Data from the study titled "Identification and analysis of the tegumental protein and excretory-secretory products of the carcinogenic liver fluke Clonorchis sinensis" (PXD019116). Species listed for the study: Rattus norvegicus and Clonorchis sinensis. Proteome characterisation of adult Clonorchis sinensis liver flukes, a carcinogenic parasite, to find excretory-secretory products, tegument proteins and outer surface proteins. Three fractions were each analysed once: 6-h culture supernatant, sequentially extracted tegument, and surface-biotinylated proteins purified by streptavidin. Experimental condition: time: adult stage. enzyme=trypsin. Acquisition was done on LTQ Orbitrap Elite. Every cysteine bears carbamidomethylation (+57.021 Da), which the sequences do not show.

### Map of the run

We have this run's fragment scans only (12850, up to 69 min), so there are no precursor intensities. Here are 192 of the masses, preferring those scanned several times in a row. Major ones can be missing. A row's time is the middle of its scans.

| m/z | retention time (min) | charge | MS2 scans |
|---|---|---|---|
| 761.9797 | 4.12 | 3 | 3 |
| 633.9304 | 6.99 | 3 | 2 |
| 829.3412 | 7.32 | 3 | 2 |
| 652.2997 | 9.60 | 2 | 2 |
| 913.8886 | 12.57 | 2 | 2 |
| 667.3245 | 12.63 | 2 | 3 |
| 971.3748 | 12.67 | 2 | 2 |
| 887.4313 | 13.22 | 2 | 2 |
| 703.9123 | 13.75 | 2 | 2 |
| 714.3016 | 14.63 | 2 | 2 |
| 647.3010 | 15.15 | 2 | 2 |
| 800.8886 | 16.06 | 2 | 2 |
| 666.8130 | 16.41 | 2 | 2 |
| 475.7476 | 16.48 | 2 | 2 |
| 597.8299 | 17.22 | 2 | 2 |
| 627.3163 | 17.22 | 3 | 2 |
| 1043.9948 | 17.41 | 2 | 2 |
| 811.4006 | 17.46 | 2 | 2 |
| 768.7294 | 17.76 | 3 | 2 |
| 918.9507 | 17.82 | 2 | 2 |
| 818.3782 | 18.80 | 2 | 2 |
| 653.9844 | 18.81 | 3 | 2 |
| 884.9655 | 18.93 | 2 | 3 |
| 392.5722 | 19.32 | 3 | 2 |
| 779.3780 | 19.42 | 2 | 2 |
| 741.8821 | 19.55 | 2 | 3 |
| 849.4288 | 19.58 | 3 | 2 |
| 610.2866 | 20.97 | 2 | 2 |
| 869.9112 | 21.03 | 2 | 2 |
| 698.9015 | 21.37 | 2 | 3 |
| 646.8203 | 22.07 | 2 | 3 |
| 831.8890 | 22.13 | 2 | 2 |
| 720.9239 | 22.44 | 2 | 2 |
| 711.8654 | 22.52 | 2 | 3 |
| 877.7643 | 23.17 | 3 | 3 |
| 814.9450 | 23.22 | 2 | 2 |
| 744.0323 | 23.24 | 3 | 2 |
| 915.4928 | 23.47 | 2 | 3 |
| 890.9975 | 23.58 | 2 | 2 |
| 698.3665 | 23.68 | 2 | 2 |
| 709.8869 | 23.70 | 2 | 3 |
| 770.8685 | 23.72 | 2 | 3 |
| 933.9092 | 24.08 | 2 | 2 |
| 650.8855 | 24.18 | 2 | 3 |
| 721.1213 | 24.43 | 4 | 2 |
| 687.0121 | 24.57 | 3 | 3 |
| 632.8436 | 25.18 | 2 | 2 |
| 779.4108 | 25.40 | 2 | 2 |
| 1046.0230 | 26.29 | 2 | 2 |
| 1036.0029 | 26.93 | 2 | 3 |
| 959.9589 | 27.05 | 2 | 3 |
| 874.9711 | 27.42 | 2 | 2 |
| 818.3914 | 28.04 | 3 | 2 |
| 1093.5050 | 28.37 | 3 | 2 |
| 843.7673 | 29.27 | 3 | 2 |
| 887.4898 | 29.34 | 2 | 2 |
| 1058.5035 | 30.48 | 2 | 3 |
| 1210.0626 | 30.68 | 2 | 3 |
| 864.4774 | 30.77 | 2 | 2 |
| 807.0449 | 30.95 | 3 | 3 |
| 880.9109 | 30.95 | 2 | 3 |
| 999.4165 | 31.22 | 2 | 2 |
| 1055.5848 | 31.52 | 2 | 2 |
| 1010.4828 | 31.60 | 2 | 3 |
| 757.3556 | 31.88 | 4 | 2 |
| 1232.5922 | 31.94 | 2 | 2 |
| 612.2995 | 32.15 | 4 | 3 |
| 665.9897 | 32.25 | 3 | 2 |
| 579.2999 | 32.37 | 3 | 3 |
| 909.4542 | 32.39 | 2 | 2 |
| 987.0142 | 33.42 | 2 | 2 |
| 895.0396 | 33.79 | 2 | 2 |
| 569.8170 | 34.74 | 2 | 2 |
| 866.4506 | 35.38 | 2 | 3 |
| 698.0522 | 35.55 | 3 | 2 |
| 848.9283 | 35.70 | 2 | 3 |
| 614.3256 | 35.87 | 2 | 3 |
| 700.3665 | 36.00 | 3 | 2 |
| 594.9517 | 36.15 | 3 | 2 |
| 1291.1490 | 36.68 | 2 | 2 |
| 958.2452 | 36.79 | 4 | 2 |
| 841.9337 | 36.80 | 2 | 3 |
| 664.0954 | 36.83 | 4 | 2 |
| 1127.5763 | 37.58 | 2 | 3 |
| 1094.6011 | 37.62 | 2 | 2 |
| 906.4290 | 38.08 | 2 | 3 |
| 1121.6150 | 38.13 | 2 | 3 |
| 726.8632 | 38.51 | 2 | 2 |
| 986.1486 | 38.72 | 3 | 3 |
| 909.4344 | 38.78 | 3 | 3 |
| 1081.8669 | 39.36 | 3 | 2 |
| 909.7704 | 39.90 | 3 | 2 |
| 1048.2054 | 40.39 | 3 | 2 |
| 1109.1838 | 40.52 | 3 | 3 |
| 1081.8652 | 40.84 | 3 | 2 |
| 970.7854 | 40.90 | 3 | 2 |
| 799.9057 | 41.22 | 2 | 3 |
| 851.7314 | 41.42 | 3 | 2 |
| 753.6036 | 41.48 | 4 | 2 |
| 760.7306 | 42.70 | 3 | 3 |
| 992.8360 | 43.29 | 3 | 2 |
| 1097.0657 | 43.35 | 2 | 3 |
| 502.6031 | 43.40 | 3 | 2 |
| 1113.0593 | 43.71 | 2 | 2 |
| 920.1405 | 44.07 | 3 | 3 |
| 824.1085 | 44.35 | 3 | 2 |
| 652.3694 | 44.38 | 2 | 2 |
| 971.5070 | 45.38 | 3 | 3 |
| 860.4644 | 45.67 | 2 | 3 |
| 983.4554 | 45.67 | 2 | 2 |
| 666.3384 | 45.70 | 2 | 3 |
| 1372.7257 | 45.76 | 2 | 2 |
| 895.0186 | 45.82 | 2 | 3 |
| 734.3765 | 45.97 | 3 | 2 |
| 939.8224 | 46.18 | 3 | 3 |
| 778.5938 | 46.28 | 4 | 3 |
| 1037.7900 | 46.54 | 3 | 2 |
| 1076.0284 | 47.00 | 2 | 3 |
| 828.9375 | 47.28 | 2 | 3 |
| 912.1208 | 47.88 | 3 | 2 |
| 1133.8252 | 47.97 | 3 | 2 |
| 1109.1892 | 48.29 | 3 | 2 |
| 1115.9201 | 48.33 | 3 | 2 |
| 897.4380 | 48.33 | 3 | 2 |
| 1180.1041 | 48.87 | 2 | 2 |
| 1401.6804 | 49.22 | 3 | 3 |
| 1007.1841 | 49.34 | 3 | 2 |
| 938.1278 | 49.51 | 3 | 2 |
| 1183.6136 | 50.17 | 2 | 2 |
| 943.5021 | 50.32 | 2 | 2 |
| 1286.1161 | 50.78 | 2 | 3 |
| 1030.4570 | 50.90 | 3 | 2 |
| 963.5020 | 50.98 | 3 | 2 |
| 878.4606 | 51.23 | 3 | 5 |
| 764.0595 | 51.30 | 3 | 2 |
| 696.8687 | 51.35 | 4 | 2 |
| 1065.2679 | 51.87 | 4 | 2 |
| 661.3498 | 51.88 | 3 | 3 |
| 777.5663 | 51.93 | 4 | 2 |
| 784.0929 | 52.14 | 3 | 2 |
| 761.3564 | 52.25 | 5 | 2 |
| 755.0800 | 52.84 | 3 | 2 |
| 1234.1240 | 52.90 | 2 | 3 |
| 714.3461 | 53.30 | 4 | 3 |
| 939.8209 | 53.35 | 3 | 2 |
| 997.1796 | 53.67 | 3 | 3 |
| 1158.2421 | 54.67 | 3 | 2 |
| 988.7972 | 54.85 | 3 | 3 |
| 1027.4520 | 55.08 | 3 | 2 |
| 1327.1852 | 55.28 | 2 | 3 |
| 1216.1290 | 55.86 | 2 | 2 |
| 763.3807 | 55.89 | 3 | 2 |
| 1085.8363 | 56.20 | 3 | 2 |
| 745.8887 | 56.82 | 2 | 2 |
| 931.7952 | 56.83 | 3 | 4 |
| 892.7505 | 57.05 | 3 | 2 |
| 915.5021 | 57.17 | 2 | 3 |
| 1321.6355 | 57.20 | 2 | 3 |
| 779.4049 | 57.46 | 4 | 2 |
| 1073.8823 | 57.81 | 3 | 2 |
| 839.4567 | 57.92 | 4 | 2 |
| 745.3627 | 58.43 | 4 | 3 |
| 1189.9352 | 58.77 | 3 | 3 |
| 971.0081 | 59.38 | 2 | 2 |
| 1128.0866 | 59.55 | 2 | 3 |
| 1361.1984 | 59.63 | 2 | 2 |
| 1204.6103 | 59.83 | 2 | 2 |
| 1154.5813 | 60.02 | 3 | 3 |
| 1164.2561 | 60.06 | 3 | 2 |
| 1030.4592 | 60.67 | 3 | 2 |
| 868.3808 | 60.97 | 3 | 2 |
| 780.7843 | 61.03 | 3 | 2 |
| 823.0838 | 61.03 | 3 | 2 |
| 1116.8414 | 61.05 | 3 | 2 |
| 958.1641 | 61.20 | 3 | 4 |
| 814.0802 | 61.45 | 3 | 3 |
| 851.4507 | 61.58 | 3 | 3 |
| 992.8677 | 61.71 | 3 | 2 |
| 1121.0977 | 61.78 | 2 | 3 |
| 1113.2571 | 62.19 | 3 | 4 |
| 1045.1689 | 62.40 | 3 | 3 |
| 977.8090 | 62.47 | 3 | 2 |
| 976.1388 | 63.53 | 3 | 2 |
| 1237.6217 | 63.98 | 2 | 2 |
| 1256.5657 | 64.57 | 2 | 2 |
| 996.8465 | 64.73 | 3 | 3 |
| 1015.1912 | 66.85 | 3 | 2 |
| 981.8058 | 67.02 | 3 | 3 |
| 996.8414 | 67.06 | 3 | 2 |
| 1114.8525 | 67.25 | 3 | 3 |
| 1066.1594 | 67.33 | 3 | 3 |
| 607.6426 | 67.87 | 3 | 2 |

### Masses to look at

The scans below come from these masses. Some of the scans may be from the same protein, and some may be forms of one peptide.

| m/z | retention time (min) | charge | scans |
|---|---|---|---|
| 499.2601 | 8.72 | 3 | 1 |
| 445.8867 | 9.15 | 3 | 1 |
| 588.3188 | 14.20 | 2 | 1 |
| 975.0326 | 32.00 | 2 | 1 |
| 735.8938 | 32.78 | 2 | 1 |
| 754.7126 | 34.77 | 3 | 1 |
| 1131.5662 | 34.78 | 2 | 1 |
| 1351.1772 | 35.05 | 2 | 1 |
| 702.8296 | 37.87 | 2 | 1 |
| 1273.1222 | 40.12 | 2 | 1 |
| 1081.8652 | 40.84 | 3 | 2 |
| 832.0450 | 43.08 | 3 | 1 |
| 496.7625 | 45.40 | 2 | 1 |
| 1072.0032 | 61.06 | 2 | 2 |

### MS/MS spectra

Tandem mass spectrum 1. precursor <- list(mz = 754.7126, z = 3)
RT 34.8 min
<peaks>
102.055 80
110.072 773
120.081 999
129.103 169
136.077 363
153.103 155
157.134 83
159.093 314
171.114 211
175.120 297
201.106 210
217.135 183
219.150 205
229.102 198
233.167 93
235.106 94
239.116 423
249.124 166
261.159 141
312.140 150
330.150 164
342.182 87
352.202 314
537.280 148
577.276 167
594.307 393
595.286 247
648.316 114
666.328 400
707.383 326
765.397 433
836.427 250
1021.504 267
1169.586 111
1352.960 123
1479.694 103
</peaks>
Peak assignments: 175.120 (y1) | 537.280 (y5) | 594.307 (y6) | 707.383 (y7) | 836.427 (y8) | 1021.504 (y10) | 239.116 (b2) | 352.202 (b3) | 595.286 (b5) | 666.328 (b6) | 765.397 (b7) | 1479.694 (y14-H2O) | 577.276 (b5-H2O) | 648.316 (b6-H2O) | 171.114 (int(AV)) | 201.106 (int(PM-CO)) | 229.102 (int(PM)) | 249.124 (int(TF)) | 312.140 (int(PMT-H2O)) | 330.150 (int(PMT)) | 102.055 (imm E) | 110.072 (imm H) | 120.081 (imm F)
Interpretation: THLQDAVPMTFGQELGSFGAR
Reliability: confident, 99%
Source protein: fumarate hydratase (CSKR_110661, A0A419PP94)

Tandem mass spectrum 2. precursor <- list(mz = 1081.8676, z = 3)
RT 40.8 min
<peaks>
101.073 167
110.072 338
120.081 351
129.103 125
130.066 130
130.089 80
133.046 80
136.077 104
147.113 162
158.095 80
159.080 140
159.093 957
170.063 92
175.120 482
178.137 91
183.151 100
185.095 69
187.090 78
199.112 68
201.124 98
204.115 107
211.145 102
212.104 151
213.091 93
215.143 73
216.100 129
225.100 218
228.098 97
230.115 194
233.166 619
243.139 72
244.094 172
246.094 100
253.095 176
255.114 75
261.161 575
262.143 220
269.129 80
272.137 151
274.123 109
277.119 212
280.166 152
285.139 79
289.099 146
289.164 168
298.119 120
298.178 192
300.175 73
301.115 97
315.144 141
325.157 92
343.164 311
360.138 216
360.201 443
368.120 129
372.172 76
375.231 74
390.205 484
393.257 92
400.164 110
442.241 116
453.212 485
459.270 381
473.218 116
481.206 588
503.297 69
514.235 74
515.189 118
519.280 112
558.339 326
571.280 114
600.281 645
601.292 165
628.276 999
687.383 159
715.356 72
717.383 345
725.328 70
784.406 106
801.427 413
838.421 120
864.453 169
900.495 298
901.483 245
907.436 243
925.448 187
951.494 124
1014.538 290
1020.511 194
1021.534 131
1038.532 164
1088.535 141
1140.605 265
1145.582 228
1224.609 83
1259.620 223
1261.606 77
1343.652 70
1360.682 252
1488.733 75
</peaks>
Peak assignments: 175.120 (y1) | 289.164 (y2) | 360.201 (y3) | 459.270 (y4) | 558.339 (y5) | 687.383 (y6) | 801.427 (y7) | 900.495 (y8) | 1014.538 (y9) | 1145.582 (y10) | 1259.620 (y11) | 1360.682 (y12) | 1488.733 (y13) | 481.206 (b4) | 628.276 (b5) | 725.328 (b6) | 838.421 (b7) | 925.448 (b8) | 1038.532 (b9) | 1224.609 (b10) | 158.095 (y1-NH3) | 272.137 (y2-NH3) | 442.241 (y4-NH3) | 784.406 (y7-NH3) | 1343.652 (y12-NH3) | 907.436 (b8-H2O) | 201.124 (a2) | 453.212 (a4) | 600.281 (a5) | 183.151 (int(PL-CO)) | 211.145 (int(PL)) | 212.104 (int(QT-H2O)) | 216.100 (int(TN)) | 225.100 (int(DH-CO)) | 230.115 (int(QT)) | 244.094 (int(NE)) | 246.094 (int(NM)) | 253.095 (int(DH)) | 280.166 (int(PLS-H2O)) | 285.139 (int(HF)) | 298.178 (int(PLS)) | 300.175 (int(IW)) | 343.164 (int(VNE)) | 360.138 (int(NMN)) | 368.120 (int(DDH)) | 400.164 (int(DHF)) | 473.218 (int(WQTG)) | 515.189 (int(DDHF)) | 101.073 (imm Q) | 110.072 (imm H) | 120.081 (imm F) | 159.093 (imm W)
Interpretation: LDDHFPLSIWQTGSGTQTNMNVNEVVANR
Reliability: confident, 99%
Source protein: fumarate hydratase (CSKR_110661, A0A419PP94)

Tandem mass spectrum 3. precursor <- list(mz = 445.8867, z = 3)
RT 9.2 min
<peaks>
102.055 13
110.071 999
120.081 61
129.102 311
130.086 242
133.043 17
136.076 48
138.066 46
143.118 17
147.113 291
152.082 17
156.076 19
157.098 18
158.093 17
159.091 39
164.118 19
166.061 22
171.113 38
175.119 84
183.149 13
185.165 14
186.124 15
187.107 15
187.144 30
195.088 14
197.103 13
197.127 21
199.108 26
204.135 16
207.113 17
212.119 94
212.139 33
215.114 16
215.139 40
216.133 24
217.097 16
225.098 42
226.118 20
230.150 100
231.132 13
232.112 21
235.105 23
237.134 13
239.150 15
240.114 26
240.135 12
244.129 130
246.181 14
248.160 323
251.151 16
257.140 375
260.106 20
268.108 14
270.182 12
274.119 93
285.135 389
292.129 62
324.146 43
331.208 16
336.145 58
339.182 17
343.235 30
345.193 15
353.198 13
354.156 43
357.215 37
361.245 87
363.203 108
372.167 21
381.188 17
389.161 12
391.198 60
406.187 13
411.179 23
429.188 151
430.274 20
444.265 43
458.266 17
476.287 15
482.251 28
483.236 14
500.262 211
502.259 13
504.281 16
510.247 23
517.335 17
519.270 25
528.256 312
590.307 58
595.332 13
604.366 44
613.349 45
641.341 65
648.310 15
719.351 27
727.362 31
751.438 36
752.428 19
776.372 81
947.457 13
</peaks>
Peak assignments: 175.119 (y1) | 331.208 (y3) | 430.274 (y4) | 590.307 (y5) | 727.362 (y6) | 225.098 (b2) | 158.093 (y1-NH3) | 215.114 (y2-NH3) | 197.103 (a2) | 110.071 (imm H) | 133.043 (imm C(cam)) | 159.091 (imm W)
Interpretation: HSPTWHCVVGR
Reliability: confident, 99%
Source protein: Dynein light chain (CSKR_202742, A0A8T1M2R7)

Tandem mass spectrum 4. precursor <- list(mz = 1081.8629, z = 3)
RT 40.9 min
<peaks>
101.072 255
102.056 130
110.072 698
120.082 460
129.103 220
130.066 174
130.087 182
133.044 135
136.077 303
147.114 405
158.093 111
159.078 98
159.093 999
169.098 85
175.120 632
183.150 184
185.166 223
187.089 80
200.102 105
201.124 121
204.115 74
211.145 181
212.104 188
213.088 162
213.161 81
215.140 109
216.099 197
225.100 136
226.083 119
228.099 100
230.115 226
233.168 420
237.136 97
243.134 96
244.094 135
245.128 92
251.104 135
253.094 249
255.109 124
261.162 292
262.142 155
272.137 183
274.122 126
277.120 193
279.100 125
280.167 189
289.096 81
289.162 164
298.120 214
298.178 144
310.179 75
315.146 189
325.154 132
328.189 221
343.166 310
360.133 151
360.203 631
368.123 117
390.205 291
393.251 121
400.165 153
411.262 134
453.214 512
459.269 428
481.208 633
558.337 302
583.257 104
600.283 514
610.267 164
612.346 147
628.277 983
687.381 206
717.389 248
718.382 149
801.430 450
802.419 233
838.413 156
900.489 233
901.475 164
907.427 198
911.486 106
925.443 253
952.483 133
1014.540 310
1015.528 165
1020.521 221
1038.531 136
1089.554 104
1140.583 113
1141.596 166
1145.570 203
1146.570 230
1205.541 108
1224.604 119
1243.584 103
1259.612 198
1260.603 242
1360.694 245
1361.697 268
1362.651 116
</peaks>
Same precursor as scan 2 and at about the same time. The peaks in common include scan 2's y4, y5, y6, y7, y8, y9, y10 and y11.
Peak assignments: 175.120 (y1) | 289.162 (y2) | 360.203 (y3) | 459.269 (y4) | 558.337 (y5) | 687.381 (y6) | 801.430 (y7) | 900.489 (y8) | 1014.540 (y9) | 1145.570 (y10) | 1259.612 (y11) | 481.208 (b4) | 628.277 (b5) | 838.413 (b7) | 925.443 (b8) | 1038.531 (b9) | 1224.604 (b10) | 158.093 (y1-NH3) | 272.137 (y2-NH3) | 343.166 (y3-NH3) | 610.267 (b5-H2O) | 907.427 (b8-H2O) | 1020.521 (b9-H2O) | 201.124 (a2) | 453.214 (a4) | 600.283 (a5) | 159.078 (int(TG)) | 183.150 (int(PL-CO)) | 211.145 (int(PL)) | 212.104 (int(QT-H2O)) | 216.099 (int(TN)) | 225.100 (int(DH-CO)) | 226.083 (int(NE-H2O)) | 230.115 (int(QT)) | 244.094 (int(NE)) | 245.128 (int(FP)) | 253.094 (int(DH)) | 280.167 (int(PLS-H2O)) | 298.178 (int(PLS)) | 310.179 (int(EVV-H2O)) | 315.146 (int(WQ)) | 328.189 (int(EVV)) | 360.133 (int(NMN)) | 368.123 (int(DDH)) | 400.165 (int(DHF)) | 411.262 (int(PLSI)) | 101.072 (imm Q) | 102.056 (imm E) | 110.072 (imm H) | 120.082 (imm F) | 159.093 (imm W) | 1146.570 (y10 iso1)
Interpretation: LDDHFPLSIWQTGSGTQTNMNVNEVVANR
Reliability: confident, 99%
Source protein: fumarate hydratase (CSKR_110661, A0A419PP94)

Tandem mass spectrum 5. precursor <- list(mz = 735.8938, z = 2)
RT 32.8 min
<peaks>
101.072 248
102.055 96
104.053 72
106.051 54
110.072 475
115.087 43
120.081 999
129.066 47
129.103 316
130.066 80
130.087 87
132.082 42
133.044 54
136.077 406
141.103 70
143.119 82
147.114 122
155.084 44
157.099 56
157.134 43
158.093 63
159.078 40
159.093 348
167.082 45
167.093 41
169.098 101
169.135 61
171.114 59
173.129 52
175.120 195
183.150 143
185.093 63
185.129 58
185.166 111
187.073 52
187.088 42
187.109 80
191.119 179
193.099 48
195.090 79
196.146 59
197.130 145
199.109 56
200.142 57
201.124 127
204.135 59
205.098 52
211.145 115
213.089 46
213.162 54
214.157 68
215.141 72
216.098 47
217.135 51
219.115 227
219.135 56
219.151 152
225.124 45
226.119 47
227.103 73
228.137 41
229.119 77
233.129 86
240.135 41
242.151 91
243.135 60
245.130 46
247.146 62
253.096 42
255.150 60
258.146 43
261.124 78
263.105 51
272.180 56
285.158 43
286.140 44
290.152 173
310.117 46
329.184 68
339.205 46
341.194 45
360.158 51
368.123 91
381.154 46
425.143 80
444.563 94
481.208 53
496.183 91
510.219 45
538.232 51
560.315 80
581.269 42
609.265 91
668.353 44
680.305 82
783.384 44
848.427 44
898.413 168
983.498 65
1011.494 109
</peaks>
Peak assignments: 106.051 (y1) | 219.135 (y2) | 219.115 (b2) | 290.152 (b3) | 668.353 (b7) | 783.384 (b8) | 898.413 (b9) | 1011.494 (b10) | 201.124 (y2-H2O) | 329.184 (y3-H2O) | 191.119 (a2) | 983.498 (a10) | 242.151 (int(LAG)) | 310.117 (int(GHD)) | 368.123 (int(HDD)) | 381.154 (int(AGHD)) | 425.143 (int(GHDD)) | 481.208 (int(HDDL)) | 101.072 (imm Q) | 110.072 (imm H) | 120.081 (imm F)
Interpretation: FAALAGHDDLLQLS
Reliability: fairly confident, 90%
Source protein: fumarate hydratase (CSKR_110661, A0A419PP94)

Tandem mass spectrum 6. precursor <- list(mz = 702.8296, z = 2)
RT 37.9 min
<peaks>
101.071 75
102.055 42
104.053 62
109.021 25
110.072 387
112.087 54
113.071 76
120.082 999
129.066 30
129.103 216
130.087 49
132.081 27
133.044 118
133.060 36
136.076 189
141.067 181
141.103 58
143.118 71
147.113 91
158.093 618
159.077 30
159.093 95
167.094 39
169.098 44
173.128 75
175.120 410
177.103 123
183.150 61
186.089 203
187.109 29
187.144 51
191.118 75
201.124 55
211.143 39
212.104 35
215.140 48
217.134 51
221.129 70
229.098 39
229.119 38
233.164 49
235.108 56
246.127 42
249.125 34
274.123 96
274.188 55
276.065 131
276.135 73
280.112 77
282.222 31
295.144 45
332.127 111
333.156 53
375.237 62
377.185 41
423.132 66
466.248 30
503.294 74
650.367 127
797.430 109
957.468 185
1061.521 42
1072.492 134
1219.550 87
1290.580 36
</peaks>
Peak assignments: 175.120 (y1) | 274.188 (y2) | 375.237 (y3) | 503.294 (y4) | 650.367 (y5) | 797.430 (y6) | 957.468 (y7) | 1072.492 (y8) | 1219.550 (y9) | 1290.580 (y10) | 186.089 (b2) | 333.156 (b3) | 158.093 (a2) | 173.128 (int(TV-CO)) | 201.124 (int(TV)) | 276.065 (int(DC)) | 276.135 (int(FQ)) | 295.144 (int(FF)) | 377.185 (int(FQT)) | 423.132 (int(FDC)) | 101.071 (imm Q) | 112.087 (imm R-NH3) | 120.082 (imm F) | 133.044 (imm C(cam))
Interpretation: NAFDCFFQTVR
Reliability: confident, 99%
Source protein: Kidney mitochondrial carrier protein 1 (CSKR_104113, A0A8T1MIL7)

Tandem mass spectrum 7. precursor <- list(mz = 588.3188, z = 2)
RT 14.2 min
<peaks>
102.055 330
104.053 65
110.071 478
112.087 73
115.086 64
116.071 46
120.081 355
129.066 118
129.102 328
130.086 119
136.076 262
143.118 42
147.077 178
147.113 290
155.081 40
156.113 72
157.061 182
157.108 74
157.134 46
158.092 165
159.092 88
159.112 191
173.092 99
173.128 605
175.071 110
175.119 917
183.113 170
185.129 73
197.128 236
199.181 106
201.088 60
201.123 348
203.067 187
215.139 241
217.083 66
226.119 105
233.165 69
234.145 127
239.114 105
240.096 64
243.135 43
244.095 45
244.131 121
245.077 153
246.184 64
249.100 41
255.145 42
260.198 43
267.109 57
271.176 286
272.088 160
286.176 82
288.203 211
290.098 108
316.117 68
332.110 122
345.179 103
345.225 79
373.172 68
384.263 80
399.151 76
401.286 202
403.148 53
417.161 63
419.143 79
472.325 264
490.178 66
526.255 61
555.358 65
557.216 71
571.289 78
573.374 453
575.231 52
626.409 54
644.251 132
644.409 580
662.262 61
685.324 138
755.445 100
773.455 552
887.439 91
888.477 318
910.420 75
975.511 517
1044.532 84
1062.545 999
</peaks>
Peak assignments: 175.119 (y1) | 288.203 (y2) | 401.286 (y3) | 472.325 (y4) | 573.374 (y5) | 644.409 (y6) | 773.455 (y7) | 888.477 (y8) | 975.511 (y9) | 1062.545 (y10) | 201.123 (b2) | 157.108 (y1-H2O) | 158.092 (y1-NH3) | 271.176 (y2-NH3) | 384.263 (y3-NH3) | 555.358 (y5-H2O) | 755.445 (y7-H2O) | 1044.532 (y10-H2O) | 183.113 (b2-H2O) | 173.128 (a2) | 147.077 (int(SS-CO)) | 155.081 (int(AT-H2O)) | 157.061 (int(SS-H2O)) | 157.134 (int(AI-CO)) | 173.092 (int(AT)) | 175.071 (int(SS)) | 185.129 (int(AI)) | 201.088 (int(EA)) | 203.067 (int(SD)) | 217.083 (int(DE-CO)) | 226.119 (int(ATA-H2O)) | 244.131 (int(ATA)) | 245.077 (int(DE)) | 272.088 (int(SSD-H2O)) | 286.176 (int(TAI)) | 290.098 (int(SSD)) | 316.117 (int(DEA)) | 332.110 (int(SDE)) | 373.172 (int(EATA)) | 403.148 (int(SDEA)) | 417.161 (int(DEAT)) | 419.143 (int(SSDE)) | 102.055 (imm E) | 112.087 (imm R-NH3)
Interpretation: ISSDEATAIIR
Reliability: confident, 99%
Source protein: fumarate hydratase (CSKR_110661, A0A419PP94)

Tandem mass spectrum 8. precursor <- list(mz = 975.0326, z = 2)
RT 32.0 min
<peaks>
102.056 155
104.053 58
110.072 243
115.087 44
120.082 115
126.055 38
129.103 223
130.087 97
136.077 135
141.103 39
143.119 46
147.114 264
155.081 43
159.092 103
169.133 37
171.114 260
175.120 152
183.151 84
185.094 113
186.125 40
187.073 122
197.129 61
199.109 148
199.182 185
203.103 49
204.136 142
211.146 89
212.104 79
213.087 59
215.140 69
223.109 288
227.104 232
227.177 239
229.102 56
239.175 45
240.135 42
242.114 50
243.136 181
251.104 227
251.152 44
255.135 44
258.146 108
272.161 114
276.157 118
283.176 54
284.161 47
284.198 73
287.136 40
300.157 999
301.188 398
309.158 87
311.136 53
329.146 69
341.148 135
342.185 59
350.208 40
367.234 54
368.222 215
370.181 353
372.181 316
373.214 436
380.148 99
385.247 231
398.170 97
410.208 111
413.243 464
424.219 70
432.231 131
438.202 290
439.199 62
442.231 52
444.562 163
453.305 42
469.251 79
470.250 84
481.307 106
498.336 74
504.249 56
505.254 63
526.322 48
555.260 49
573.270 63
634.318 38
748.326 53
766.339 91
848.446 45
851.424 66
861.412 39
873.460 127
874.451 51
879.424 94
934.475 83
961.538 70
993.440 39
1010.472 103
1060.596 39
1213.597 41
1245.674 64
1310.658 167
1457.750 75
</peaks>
Peak assignments: 147.114 (y1) | 204.136 (y2) | 301.188 (y3) | 432.231 (y4) | 873.460 (y9) | 1213.597 (y12) | 1310.658 (y13) | 171.114 (b2) | 300.157 (b3) | 413.243 (b4) | 526.322 (b5) | 129.103 (y1-H2O) | 130.087 (y1-NH3) | 186.125 (y2-H2O) | 283.176 (y3-H2O) | 284.161 (y3-NH3) | 143.119 (a2) | 272.161 (a3) | 385.247 (a4) | 498.336 (a5) | 242.114 (int(PGS)) | 309.158 (int(PPN)) | 329.146 (int(PGSS)) | 341.148 (int(PNE)) | 342.185 (int(IMP)) | 398.170 (int(NEPG)) | 438.202 (int(PPNE)) | 442.231 (int(PGSSI)) | 573.270 (int(PGSSIM)) | 102.056 (imm E) | 104.053 (imm M)
Interpretation: LGELILPPNEPGSSIMPGK
Reliability: confident, 99%
Source protein: fumarate hydratase (CSKR_110661, A0A419PP94)

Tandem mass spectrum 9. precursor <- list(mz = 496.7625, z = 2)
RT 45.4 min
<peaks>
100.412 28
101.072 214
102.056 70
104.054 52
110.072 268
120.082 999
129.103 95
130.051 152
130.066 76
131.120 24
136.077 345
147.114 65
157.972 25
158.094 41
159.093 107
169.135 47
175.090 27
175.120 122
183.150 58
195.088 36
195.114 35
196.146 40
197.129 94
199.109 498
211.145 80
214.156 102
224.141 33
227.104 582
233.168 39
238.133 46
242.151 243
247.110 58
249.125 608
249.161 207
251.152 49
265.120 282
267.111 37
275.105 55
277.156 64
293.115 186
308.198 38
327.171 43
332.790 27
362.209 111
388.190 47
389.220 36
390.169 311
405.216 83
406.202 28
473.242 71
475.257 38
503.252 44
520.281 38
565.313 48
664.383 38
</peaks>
Peak assignments: -
Interpretation: unassigned

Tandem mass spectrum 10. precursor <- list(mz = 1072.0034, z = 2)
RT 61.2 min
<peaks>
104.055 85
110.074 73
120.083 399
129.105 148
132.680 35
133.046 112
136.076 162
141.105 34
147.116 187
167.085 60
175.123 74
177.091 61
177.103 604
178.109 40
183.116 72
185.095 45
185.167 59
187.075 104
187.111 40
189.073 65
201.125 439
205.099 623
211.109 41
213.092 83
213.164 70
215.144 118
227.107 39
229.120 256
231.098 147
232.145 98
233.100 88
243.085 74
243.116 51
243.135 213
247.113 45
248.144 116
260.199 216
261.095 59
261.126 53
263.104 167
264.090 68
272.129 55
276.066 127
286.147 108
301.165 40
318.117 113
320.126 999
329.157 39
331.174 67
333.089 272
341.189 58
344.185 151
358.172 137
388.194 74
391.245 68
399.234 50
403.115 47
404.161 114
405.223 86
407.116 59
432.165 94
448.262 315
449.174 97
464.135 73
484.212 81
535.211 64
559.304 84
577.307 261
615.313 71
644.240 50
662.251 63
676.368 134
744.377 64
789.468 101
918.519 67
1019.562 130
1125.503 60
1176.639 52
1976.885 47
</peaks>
Peak assignments: 147.116 (y1) | 260.199 (y2) | 391.245 (y3) | 448.262 (y4) | 577.307 (y5) | 676.368 (y6) | 789.468 (y7) | 918.519 (y8) | 1019.562 (y9) | 205.099 (b2) | 320.126 (b3) | 129.105 (y1-H2O) | 559.304 (y5-H2O) | 177.103 (a2) | 272.129 (int(DGV)) | 333.089 (int(CDG)) | 344.185 (int(TEL)) | 104.055 (imm M) | 120.083 (imm F) | 133.046 (imm C(cam))
Interpretation: GFDLEMCDGVTELVEGMLK
Reliability: confident, 99%
Source protein: fumarate hydratase (CSKR_110661, A0A419PP94)

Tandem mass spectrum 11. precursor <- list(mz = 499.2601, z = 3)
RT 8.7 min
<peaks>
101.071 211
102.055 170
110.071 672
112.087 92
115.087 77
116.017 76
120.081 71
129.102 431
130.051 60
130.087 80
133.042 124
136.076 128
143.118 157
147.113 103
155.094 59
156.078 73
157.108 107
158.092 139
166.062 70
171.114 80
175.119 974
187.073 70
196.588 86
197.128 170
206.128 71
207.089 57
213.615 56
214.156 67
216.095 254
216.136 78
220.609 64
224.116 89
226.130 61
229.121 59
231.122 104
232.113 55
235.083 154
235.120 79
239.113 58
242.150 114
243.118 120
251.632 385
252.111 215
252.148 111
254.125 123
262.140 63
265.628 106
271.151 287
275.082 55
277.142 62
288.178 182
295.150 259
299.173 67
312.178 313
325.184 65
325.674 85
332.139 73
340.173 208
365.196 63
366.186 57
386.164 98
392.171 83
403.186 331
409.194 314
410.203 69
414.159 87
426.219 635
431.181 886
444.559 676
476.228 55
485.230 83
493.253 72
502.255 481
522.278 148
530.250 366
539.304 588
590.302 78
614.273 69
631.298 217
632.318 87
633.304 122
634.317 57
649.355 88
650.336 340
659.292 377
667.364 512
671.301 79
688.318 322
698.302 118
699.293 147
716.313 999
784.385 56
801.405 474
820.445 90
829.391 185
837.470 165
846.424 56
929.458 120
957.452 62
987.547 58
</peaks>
Peak assignments: 175.119 (y1) | 312.178 (y2) | 426.219 (y3) | 213.615 (y3²⁺) | 539.304 (y4) | 667.364 (y5) | 837.470 (y7) | 271.151 (b2) | 431.181 (b3) | 216.095 (b3²⁺) | 530.250 (b4) | 265.628 (b4²⁺) | 659.292 (b5) | 716.313 (b6) | 829.391 (b7) | 957.452 (b8) | 157.108 (y1-H2O) | 158.092 (y1-NH3) | 295.150 (y2-NH3) | 409.194 (y3-NH3) | 522.278 (y4-NH3) | 650.336 (y5-NH3) | 325.674 (y5-NH3²⁺) | 820.445 (y7-NH3) | 254.125 (b2-NH3) | 414.159 (b3-NH3) | 207.089 (b3-H2O²⁺) | 698.302 (b6-H2O) | 699.293 (b6-NH3) | 403.186 (a3) | 502.255 (a4) | 631.298 (a5) | 688.318 (a6) | 801.405 (a7) | 929.458 (a8) | 493.253 (parent-H2O³⁺) | 143.118 (int(GL-CO)) | 171.114 (int(GL)) | 187.073 (int(EG)) | 214.156 (int(LQ-CO)) | 224.116 (int(NH-CO)) | 242.150 (int(LQ)) | 252.111 (int(NH)) | 275.082 (int(NC)) | 299.173 (int(GLQ)) | 101.071 (imm Q) | 102.055 (imm E) | 110.071 (imm H) | 112.087 (imm R-NH3) | 133.042 (imm C(cam))
Interpretation: RNCVEGLQINHR
Reliability: confident, 99%
Source protein: fumarate hydratase (CSKR_110661, A0A419PP94)

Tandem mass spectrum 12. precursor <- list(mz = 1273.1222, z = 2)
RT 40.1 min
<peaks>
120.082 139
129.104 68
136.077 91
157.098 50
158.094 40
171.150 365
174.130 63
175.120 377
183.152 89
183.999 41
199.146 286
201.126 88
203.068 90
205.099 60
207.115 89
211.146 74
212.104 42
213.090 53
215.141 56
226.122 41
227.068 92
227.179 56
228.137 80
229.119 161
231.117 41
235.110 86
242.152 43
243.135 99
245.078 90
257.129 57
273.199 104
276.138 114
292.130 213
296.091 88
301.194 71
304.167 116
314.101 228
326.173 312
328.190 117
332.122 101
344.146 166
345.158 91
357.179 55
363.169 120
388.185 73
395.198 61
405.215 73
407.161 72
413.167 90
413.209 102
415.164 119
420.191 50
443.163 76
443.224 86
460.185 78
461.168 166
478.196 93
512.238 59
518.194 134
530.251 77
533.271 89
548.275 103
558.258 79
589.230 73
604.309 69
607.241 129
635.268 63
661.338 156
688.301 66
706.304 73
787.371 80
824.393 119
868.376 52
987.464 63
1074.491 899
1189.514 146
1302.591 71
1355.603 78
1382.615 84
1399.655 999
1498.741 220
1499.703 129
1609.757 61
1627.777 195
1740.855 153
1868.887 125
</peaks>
Peak assignments: 175.120 (y1) | 304.167 (y2) | 405.215 (y3) | 533.271 (y4) | 604.309 (y5) | 661.338 (y6) | 824.393 (y7) | 987.464 (y8) | 1074.491 (y9) | 1189.514 (y10) | 1302.591 (y11) | 1399.655 (y12) | 1498.741 (y13) | 1627.777 (y14) | 1740.855 (y15) | 1868.887 (y17) | 199.146 (b2) | 328.190 (b3) | 443.224 (b4) | 530.251 (b5) | 158.094 (y1-NH3) | 388.185 (y3-NH3) | 1382.615 (y12-NH3) | 1609.757 (y14-H2O) | 512.238 (b5-H2O) | 787.371 (b8-H2O) | 171.150 (a2) | 183.152 (int(PL-CO)) | 201.126 (int(VE-CO)) | 203.068 (int(DS)) | 205.099 (int(FG)) | 207.115 (int(SF-CO)) | 211.146 (int(PL)) | 215.141 (int(IE-CO)) | 227.068 (int(ED-H2O)) | 229.119 (int(VE)) | 235.110 (int(SF)) | 242.152 (int(GAI)) | 243.135 (int(IE)) | 245.078 (int(ED)) | 257.129 (int(GAQ)) | 276.138 (int(FGA)) | 292.130 (int(SFG)) | 326.173 (int(EVP)) | 344.146 (int(VED)) | 363.169 (int(SFGA)) | 407.161 (int(DSFG)) | 413.209 (int(PLDS)) | 420.191 (int(YGAQ)) | 120.082 (imm F) | 136.077 (imm Y)
Interpretation: VVEDSFGAIEVPLDSYYGAQTER
Reliability: confident, 99%
Source protein: fumarate hydratase (CSKR_110661, A0A419PP94)

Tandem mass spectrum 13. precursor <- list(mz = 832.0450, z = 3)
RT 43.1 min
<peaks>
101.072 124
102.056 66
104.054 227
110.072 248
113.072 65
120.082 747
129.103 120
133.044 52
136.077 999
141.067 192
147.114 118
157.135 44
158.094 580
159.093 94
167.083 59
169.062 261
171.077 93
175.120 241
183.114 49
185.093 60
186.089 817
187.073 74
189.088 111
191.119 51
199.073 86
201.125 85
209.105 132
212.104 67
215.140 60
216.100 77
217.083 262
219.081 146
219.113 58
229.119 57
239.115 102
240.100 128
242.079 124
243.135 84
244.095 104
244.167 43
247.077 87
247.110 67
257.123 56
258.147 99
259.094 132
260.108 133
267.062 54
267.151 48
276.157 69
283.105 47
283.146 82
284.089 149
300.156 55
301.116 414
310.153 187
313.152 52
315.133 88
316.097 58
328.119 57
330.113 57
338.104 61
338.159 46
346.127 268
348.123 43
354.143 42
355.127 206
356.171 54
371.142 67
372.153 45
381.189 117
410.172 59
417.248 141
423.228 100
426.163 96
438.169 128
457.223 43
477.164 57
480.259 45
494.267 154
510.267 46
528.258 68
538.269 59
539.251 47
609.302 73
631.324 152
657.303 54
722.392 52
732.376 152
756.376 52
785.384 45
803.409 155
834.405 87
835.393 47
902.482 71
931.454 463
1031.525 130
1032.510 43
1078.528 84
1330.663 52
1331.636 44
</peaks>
Peak assignments: 147.114 (y1) | 276.157 (y2) | 423.228 (y3) | 494.267 (y4) | 631.324 (y5) | 732.376 (y6) | 803.409 (y7) | 902.482 (y8) | 1031.525 (y9) | 1330.663 (y12) | 186.089 (b2) | 301.116 (b3) | 129.103 (y1-H2O) | 258.147 (y2-H2O) | 785.384 (y14-NH3²⁺) | 169.062 (b2-NH3) | 283.105 (b3-H2O) | 284.089 (b3-NH3) | 158.094 (a2) | 300.156 (int(DAI)) | 310.153 (int(ATH)) | 315.133 (int(QDA)) | 328.119 (int(SEE-H2O)) | 330.113 (int(MSE-H2O)) | 346.127 (int(SEE)) | 348.123 (int(MSE)) | 372.153 (int(QQD)) | 381.189 (int(ATHA)) | 457.223 (int(THAF)) | 101.072 (imm Q) | 102.056 (imm E) | 104.054 (imm M) | 110.072 (imm H) | 120.082 (imm F)
Interpretation: NADMSEEMQQDAIEVATHAFEK
Reliability: confident, 99%
Source protein: Dynein light chain (CSKR_202742, A0A8T1M2R7)

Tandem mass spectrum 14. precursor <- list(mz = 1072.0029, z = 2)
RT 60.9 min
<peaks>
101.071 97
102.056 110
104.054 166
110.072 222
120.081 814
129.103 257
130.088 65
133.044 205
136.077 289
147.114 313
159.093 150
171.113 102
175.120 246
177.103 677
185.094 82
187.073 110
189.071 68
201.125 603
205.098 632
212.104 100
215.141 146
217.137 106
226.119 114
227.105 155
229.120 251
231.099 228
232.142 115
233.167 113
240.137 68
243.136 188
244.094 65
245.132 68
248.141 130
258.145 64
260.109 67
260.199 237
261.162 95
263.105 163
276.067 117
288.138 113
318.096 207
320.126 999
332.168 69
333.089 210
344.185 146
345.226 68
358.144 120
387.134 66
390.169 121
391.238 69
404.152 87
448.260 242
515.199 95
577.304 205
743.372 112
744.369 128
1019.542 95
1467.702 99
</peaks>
Same precursor as scan 10 and at about the same time. The peaks in common include scan 10's b2, b3, y1, y2, y3, y4, y5 and y9.
Peak assignments: 147.114 (y1) | 260.199 (y2) | 391.238 (y3) | 448.260 (y4) | 577.304 (y5) | 1019.542 (y9) | 205.098 (b2) | 320.126 (b3) | 129.103 (y1-H2O) | 130.088 (y1-NH3) | 177.103 (a2) | 187.073 (int(EG)) | 189.071 (int(GM)) | 201.125 (int(VT)) | 215.141 (int(LE-CO)) | 217.137 (int(ML-CO)) | 229.120 (int(DL)) | 231.099 (int(TE)) | 240.137 (int(GVT-H2O)) | 243.136 (int(LE)) | 245.132 (int(ML)) | 258.145 (int(GVT)) | 263.105 (int(FD)) | 276.067 (int(CD)) | 333.089 (int(CDG)) | 344.185 (int(TEL)) | 102.056 (imm E) | 104.054 (imm M) | 120.081 (imm F) | 133.044 (imm C(cam))
Interpretation: GFDLEMCDGVTELVEGMLK
Reliability: fairly confident, 90%
Source protein: fumarate hydratase (CSKR_110661, A0A419PP94)

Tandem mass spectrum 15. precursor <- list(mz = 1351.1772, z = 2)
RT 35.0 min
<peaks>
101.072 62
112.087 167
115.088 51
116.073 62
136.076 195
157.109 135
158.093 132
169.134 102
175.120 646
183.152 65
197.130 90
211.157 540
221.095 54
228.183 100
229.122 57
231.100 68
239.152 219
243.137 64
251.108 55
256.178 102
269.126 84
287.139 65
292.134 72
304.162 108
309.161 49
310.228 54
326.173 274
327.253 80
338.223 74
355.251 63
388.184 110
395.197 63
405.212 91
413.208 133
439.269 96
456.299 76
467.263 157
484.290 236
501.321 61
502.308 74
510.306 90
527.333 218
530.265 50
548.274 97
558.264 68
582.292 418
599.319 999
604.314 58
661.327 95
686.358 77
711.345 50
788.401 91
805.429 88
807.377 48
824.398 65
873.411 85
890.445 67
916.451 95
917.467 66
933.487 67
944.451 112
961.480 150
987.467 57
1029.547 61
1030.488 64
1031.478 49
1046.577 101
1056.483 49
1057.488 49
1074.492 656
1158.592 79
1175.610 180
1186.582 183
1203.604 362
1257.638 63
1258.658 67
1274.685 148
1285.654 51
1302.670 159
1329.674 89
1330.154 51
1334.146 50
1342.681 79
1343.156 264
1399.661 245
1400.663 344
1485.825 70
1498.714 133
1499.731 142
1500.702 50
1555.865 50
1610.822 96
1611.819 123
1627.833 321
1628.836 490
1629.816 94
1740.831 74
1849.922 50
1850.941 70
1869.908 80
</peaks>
Against scan 12, this peptide measures about 156.11 Da heavier. The peaks in common include that scan's y5, y6, y7, y8, y9, y12, y13 and y15. Shifted by that mass: scan 12's b2 to 355.251 (b3 here), b3 to 484.290 (b4 here), b5 to 686.358 (b6 here).
Peak assignments: 175.120 (y1) | 304.162 (y2) | 405.212 (y3) | 604.314 (y5) | 661.327 (y6) | 824.398 (y7) | 987.467 (y8) | 1074.492 (y9) | 1399.661 (y12) | 1498.714 (y13) | 1740.831 (y15) | 256.178 (b2) | 355.251 (b3) | 484.290 (b4) | 599.319 (b5) | 686.358 (b6) | 890.445 (b8) | 961.480 (b9) | 1203.604 (b11) | 1302.670 (b12) | 1627.833 (b15) | 157.109 (y1-H2O) | 158.093 (y1-NH3) | 287.139 (y2-NH3) | 388.184 (y3-NH3) | 807.377 (y7-NH3) | 1056.483 (y9-H2O) | 239.152 (b2-NH3) | 338.223 (b3-NH3) | 467.263 (b4-NH3) | 582.292 (b5-NH3) | 873.411 (b8-NH3) | 944.451 (b9-NH3) | 1186.582 (b11-NH3) | 1285.654 (b12-NH3) | 1610.822 (b15-NH3) | 805.429 (b15-H2O²⁺) | 228.183 (a2) | 327.253 (a3) | 456.299 (a4) | 933.487 (a9) | 1175.610 (a11) | 1274.685 (a12) | 169.134 (int(VP-CO)) | 197.130 (int(VP)) | 221.095 (int(YG)) | 231.100 (int(TE)) | 243.137 (int(IE)) | 326.173 (int(EVP)) | 413.208 (int(PLDS)) | 101.072 (imm Q) | 112.087 (imm R-NH3) | 136.076 (imm Y) | 1057.488 (y9-H2O iso1) | 1400.663 (y12 iso1) | 1611.819 (b15-NH3 iso1) | 1628.836 (b15 iso1)
Interpretation: RVVEDSFGAIEVPLDSYYGAQTER
Reliability: confident, 99%
Source protein: fumarate hydratase (CSKR_110661, A0A419PP94)

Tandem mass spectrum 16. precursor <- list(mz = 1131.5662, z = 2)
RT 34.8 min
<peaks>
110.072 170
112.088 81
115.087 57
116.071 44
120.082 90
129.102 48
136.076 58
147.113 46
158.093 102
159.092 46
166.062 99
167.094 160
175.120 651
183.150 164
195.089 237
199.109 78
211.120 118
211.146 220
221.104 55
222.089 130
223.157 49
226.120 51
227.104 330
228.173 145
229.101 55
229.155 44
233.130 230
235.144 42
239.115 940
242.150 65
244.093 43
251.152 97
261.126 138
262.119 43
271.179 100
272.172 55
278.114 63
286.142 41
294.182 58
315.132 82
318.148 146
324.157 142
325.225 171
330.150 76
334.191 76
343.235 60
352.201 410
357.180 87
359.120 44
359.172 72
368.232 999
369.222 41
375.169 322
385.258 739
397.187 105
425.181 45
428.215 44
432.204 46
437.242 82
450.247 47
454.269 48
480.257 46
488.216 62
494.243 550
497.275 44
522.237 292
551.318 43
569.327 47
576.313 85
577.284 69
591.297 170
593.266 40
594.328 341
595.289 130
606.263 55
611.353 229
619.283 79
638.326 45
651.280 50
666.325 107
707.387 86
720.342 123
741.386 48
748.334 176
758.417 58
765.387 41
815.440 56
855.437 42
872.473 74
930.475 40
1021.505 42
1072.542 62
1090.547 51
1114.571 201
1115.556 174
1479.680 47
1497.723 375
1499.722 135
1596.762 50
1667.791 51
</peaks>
The same neutral mass as scan 1, in a different charge state and at about the same time. Recurring here: that scan's b2, b3, b5, b6, b7, y1, y7 and y10.
Peak assignments: 175.120 (y1) | 450.247 (y4) | 707.387 (y7) | 1021.505 (y10) | 1497.723 (y14) | 239.115 (b2) | 352.201 (b3) | 480.257 (b4) | 595.289 (b5) | 666.325 (b6) | 765.387 (b7) | 158.093 (y1-NH3) | 221.104 (b2-H2O) | 334.191 (b3-H2O) | 577.284 (b5-H2O) | 211.120 (a2) | 638.326 (a6) | 286.142 (int(DAV)) | 315.132 (int(QDA)) | 330.150 (int(PMT)) | 357.180 (int(LQD)) | 428.215 (int(LQDA)) | 110.072 (imm H) | 112.088 (imm R-NH3) | 120.082 (imm F)
Interpretation: THLQDAVPMTFGQELGSFGAR
Reliability: confident, 99%
Source protein: fumarate hydratase (CSKR_110661, A0A419PP94)

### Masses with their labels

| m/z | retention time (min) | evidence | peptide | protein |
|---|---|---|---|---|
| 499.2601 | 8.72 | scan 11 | RNCVEGLQINHR | fumarate hydratase (A0A419PP94) |
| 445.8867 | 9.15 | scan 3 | HSPTWHCVVGR | Dynein light chain (A0A8T1M2R7) |
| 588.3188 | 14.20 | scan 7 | ISSDEATAIIR | fumarate hydratase (A0A419PP94) |
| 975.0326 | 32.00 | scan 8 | LGELILPPNEPGSSIMPGK | fumarate hydratase (A0A419PP94) |
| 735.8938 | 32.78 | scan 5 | FAALAGHDDLLQLS | fumarate hydratase (A0A419PP94) |
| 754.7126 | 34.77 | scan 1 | THLQDAVPMTFGQELGSFGAR | fumarate hydratase (A0A419PP94) |
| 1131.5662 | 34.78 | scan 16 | THLQDAVPMTFGQELGSFGAR | fumarate hydratase (A0A419PP94) |
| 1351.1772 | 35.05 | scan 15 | RVVEDSFGAIEVPLDSYYGAQTER | fumarate hydratase (A0A419PP94) |
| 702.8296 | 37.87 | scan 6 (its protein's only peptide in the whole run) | NAFDCFFQTVR | Kidney mitochondrial carrier protein 1 (A0A8T1MIL7) (rests on one peptide) |
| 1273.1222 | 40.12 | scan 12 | VVEDSFGAIEVPLDSYYGAQTER | fumarate hydratase (A0A419PP94) |
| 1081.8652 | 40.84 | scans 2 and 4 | LDDHFPLSIWQTGSGTQTNMNVNEVVANR | fumarate hydratase (A0A419PP94) |
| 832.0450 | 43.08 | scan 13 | NADMSEEMQQDAIEVATHAFEK | Dynein light chain (A0A8T1M2R7) |
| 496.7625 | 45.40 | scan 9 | unlabelled | - |
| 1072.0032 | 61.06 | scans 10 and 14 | GFDLEMCDGVTELVEGMLK | fumarate hydratase (A0A419PP94) |

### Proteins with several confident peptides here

- Scans 1, 2, 4, 5, 7, 8, 10, 11, 12, 14, 15 and 16: 9 peptides of fumarate hydratase (CSKR_110661, A0A419PP94). These scans cover residues 10-33, 72-82, 92-120, 194-214, 248-266, 288-301, 329-347 and 408-419 of its 494 residues.
- Scans 3 and 13: 2 peptides of Dynein light chain (CSKR_202742, A0A8T1M2R7). These scans cover residues 12-33 and 52-62 of its 91 residues.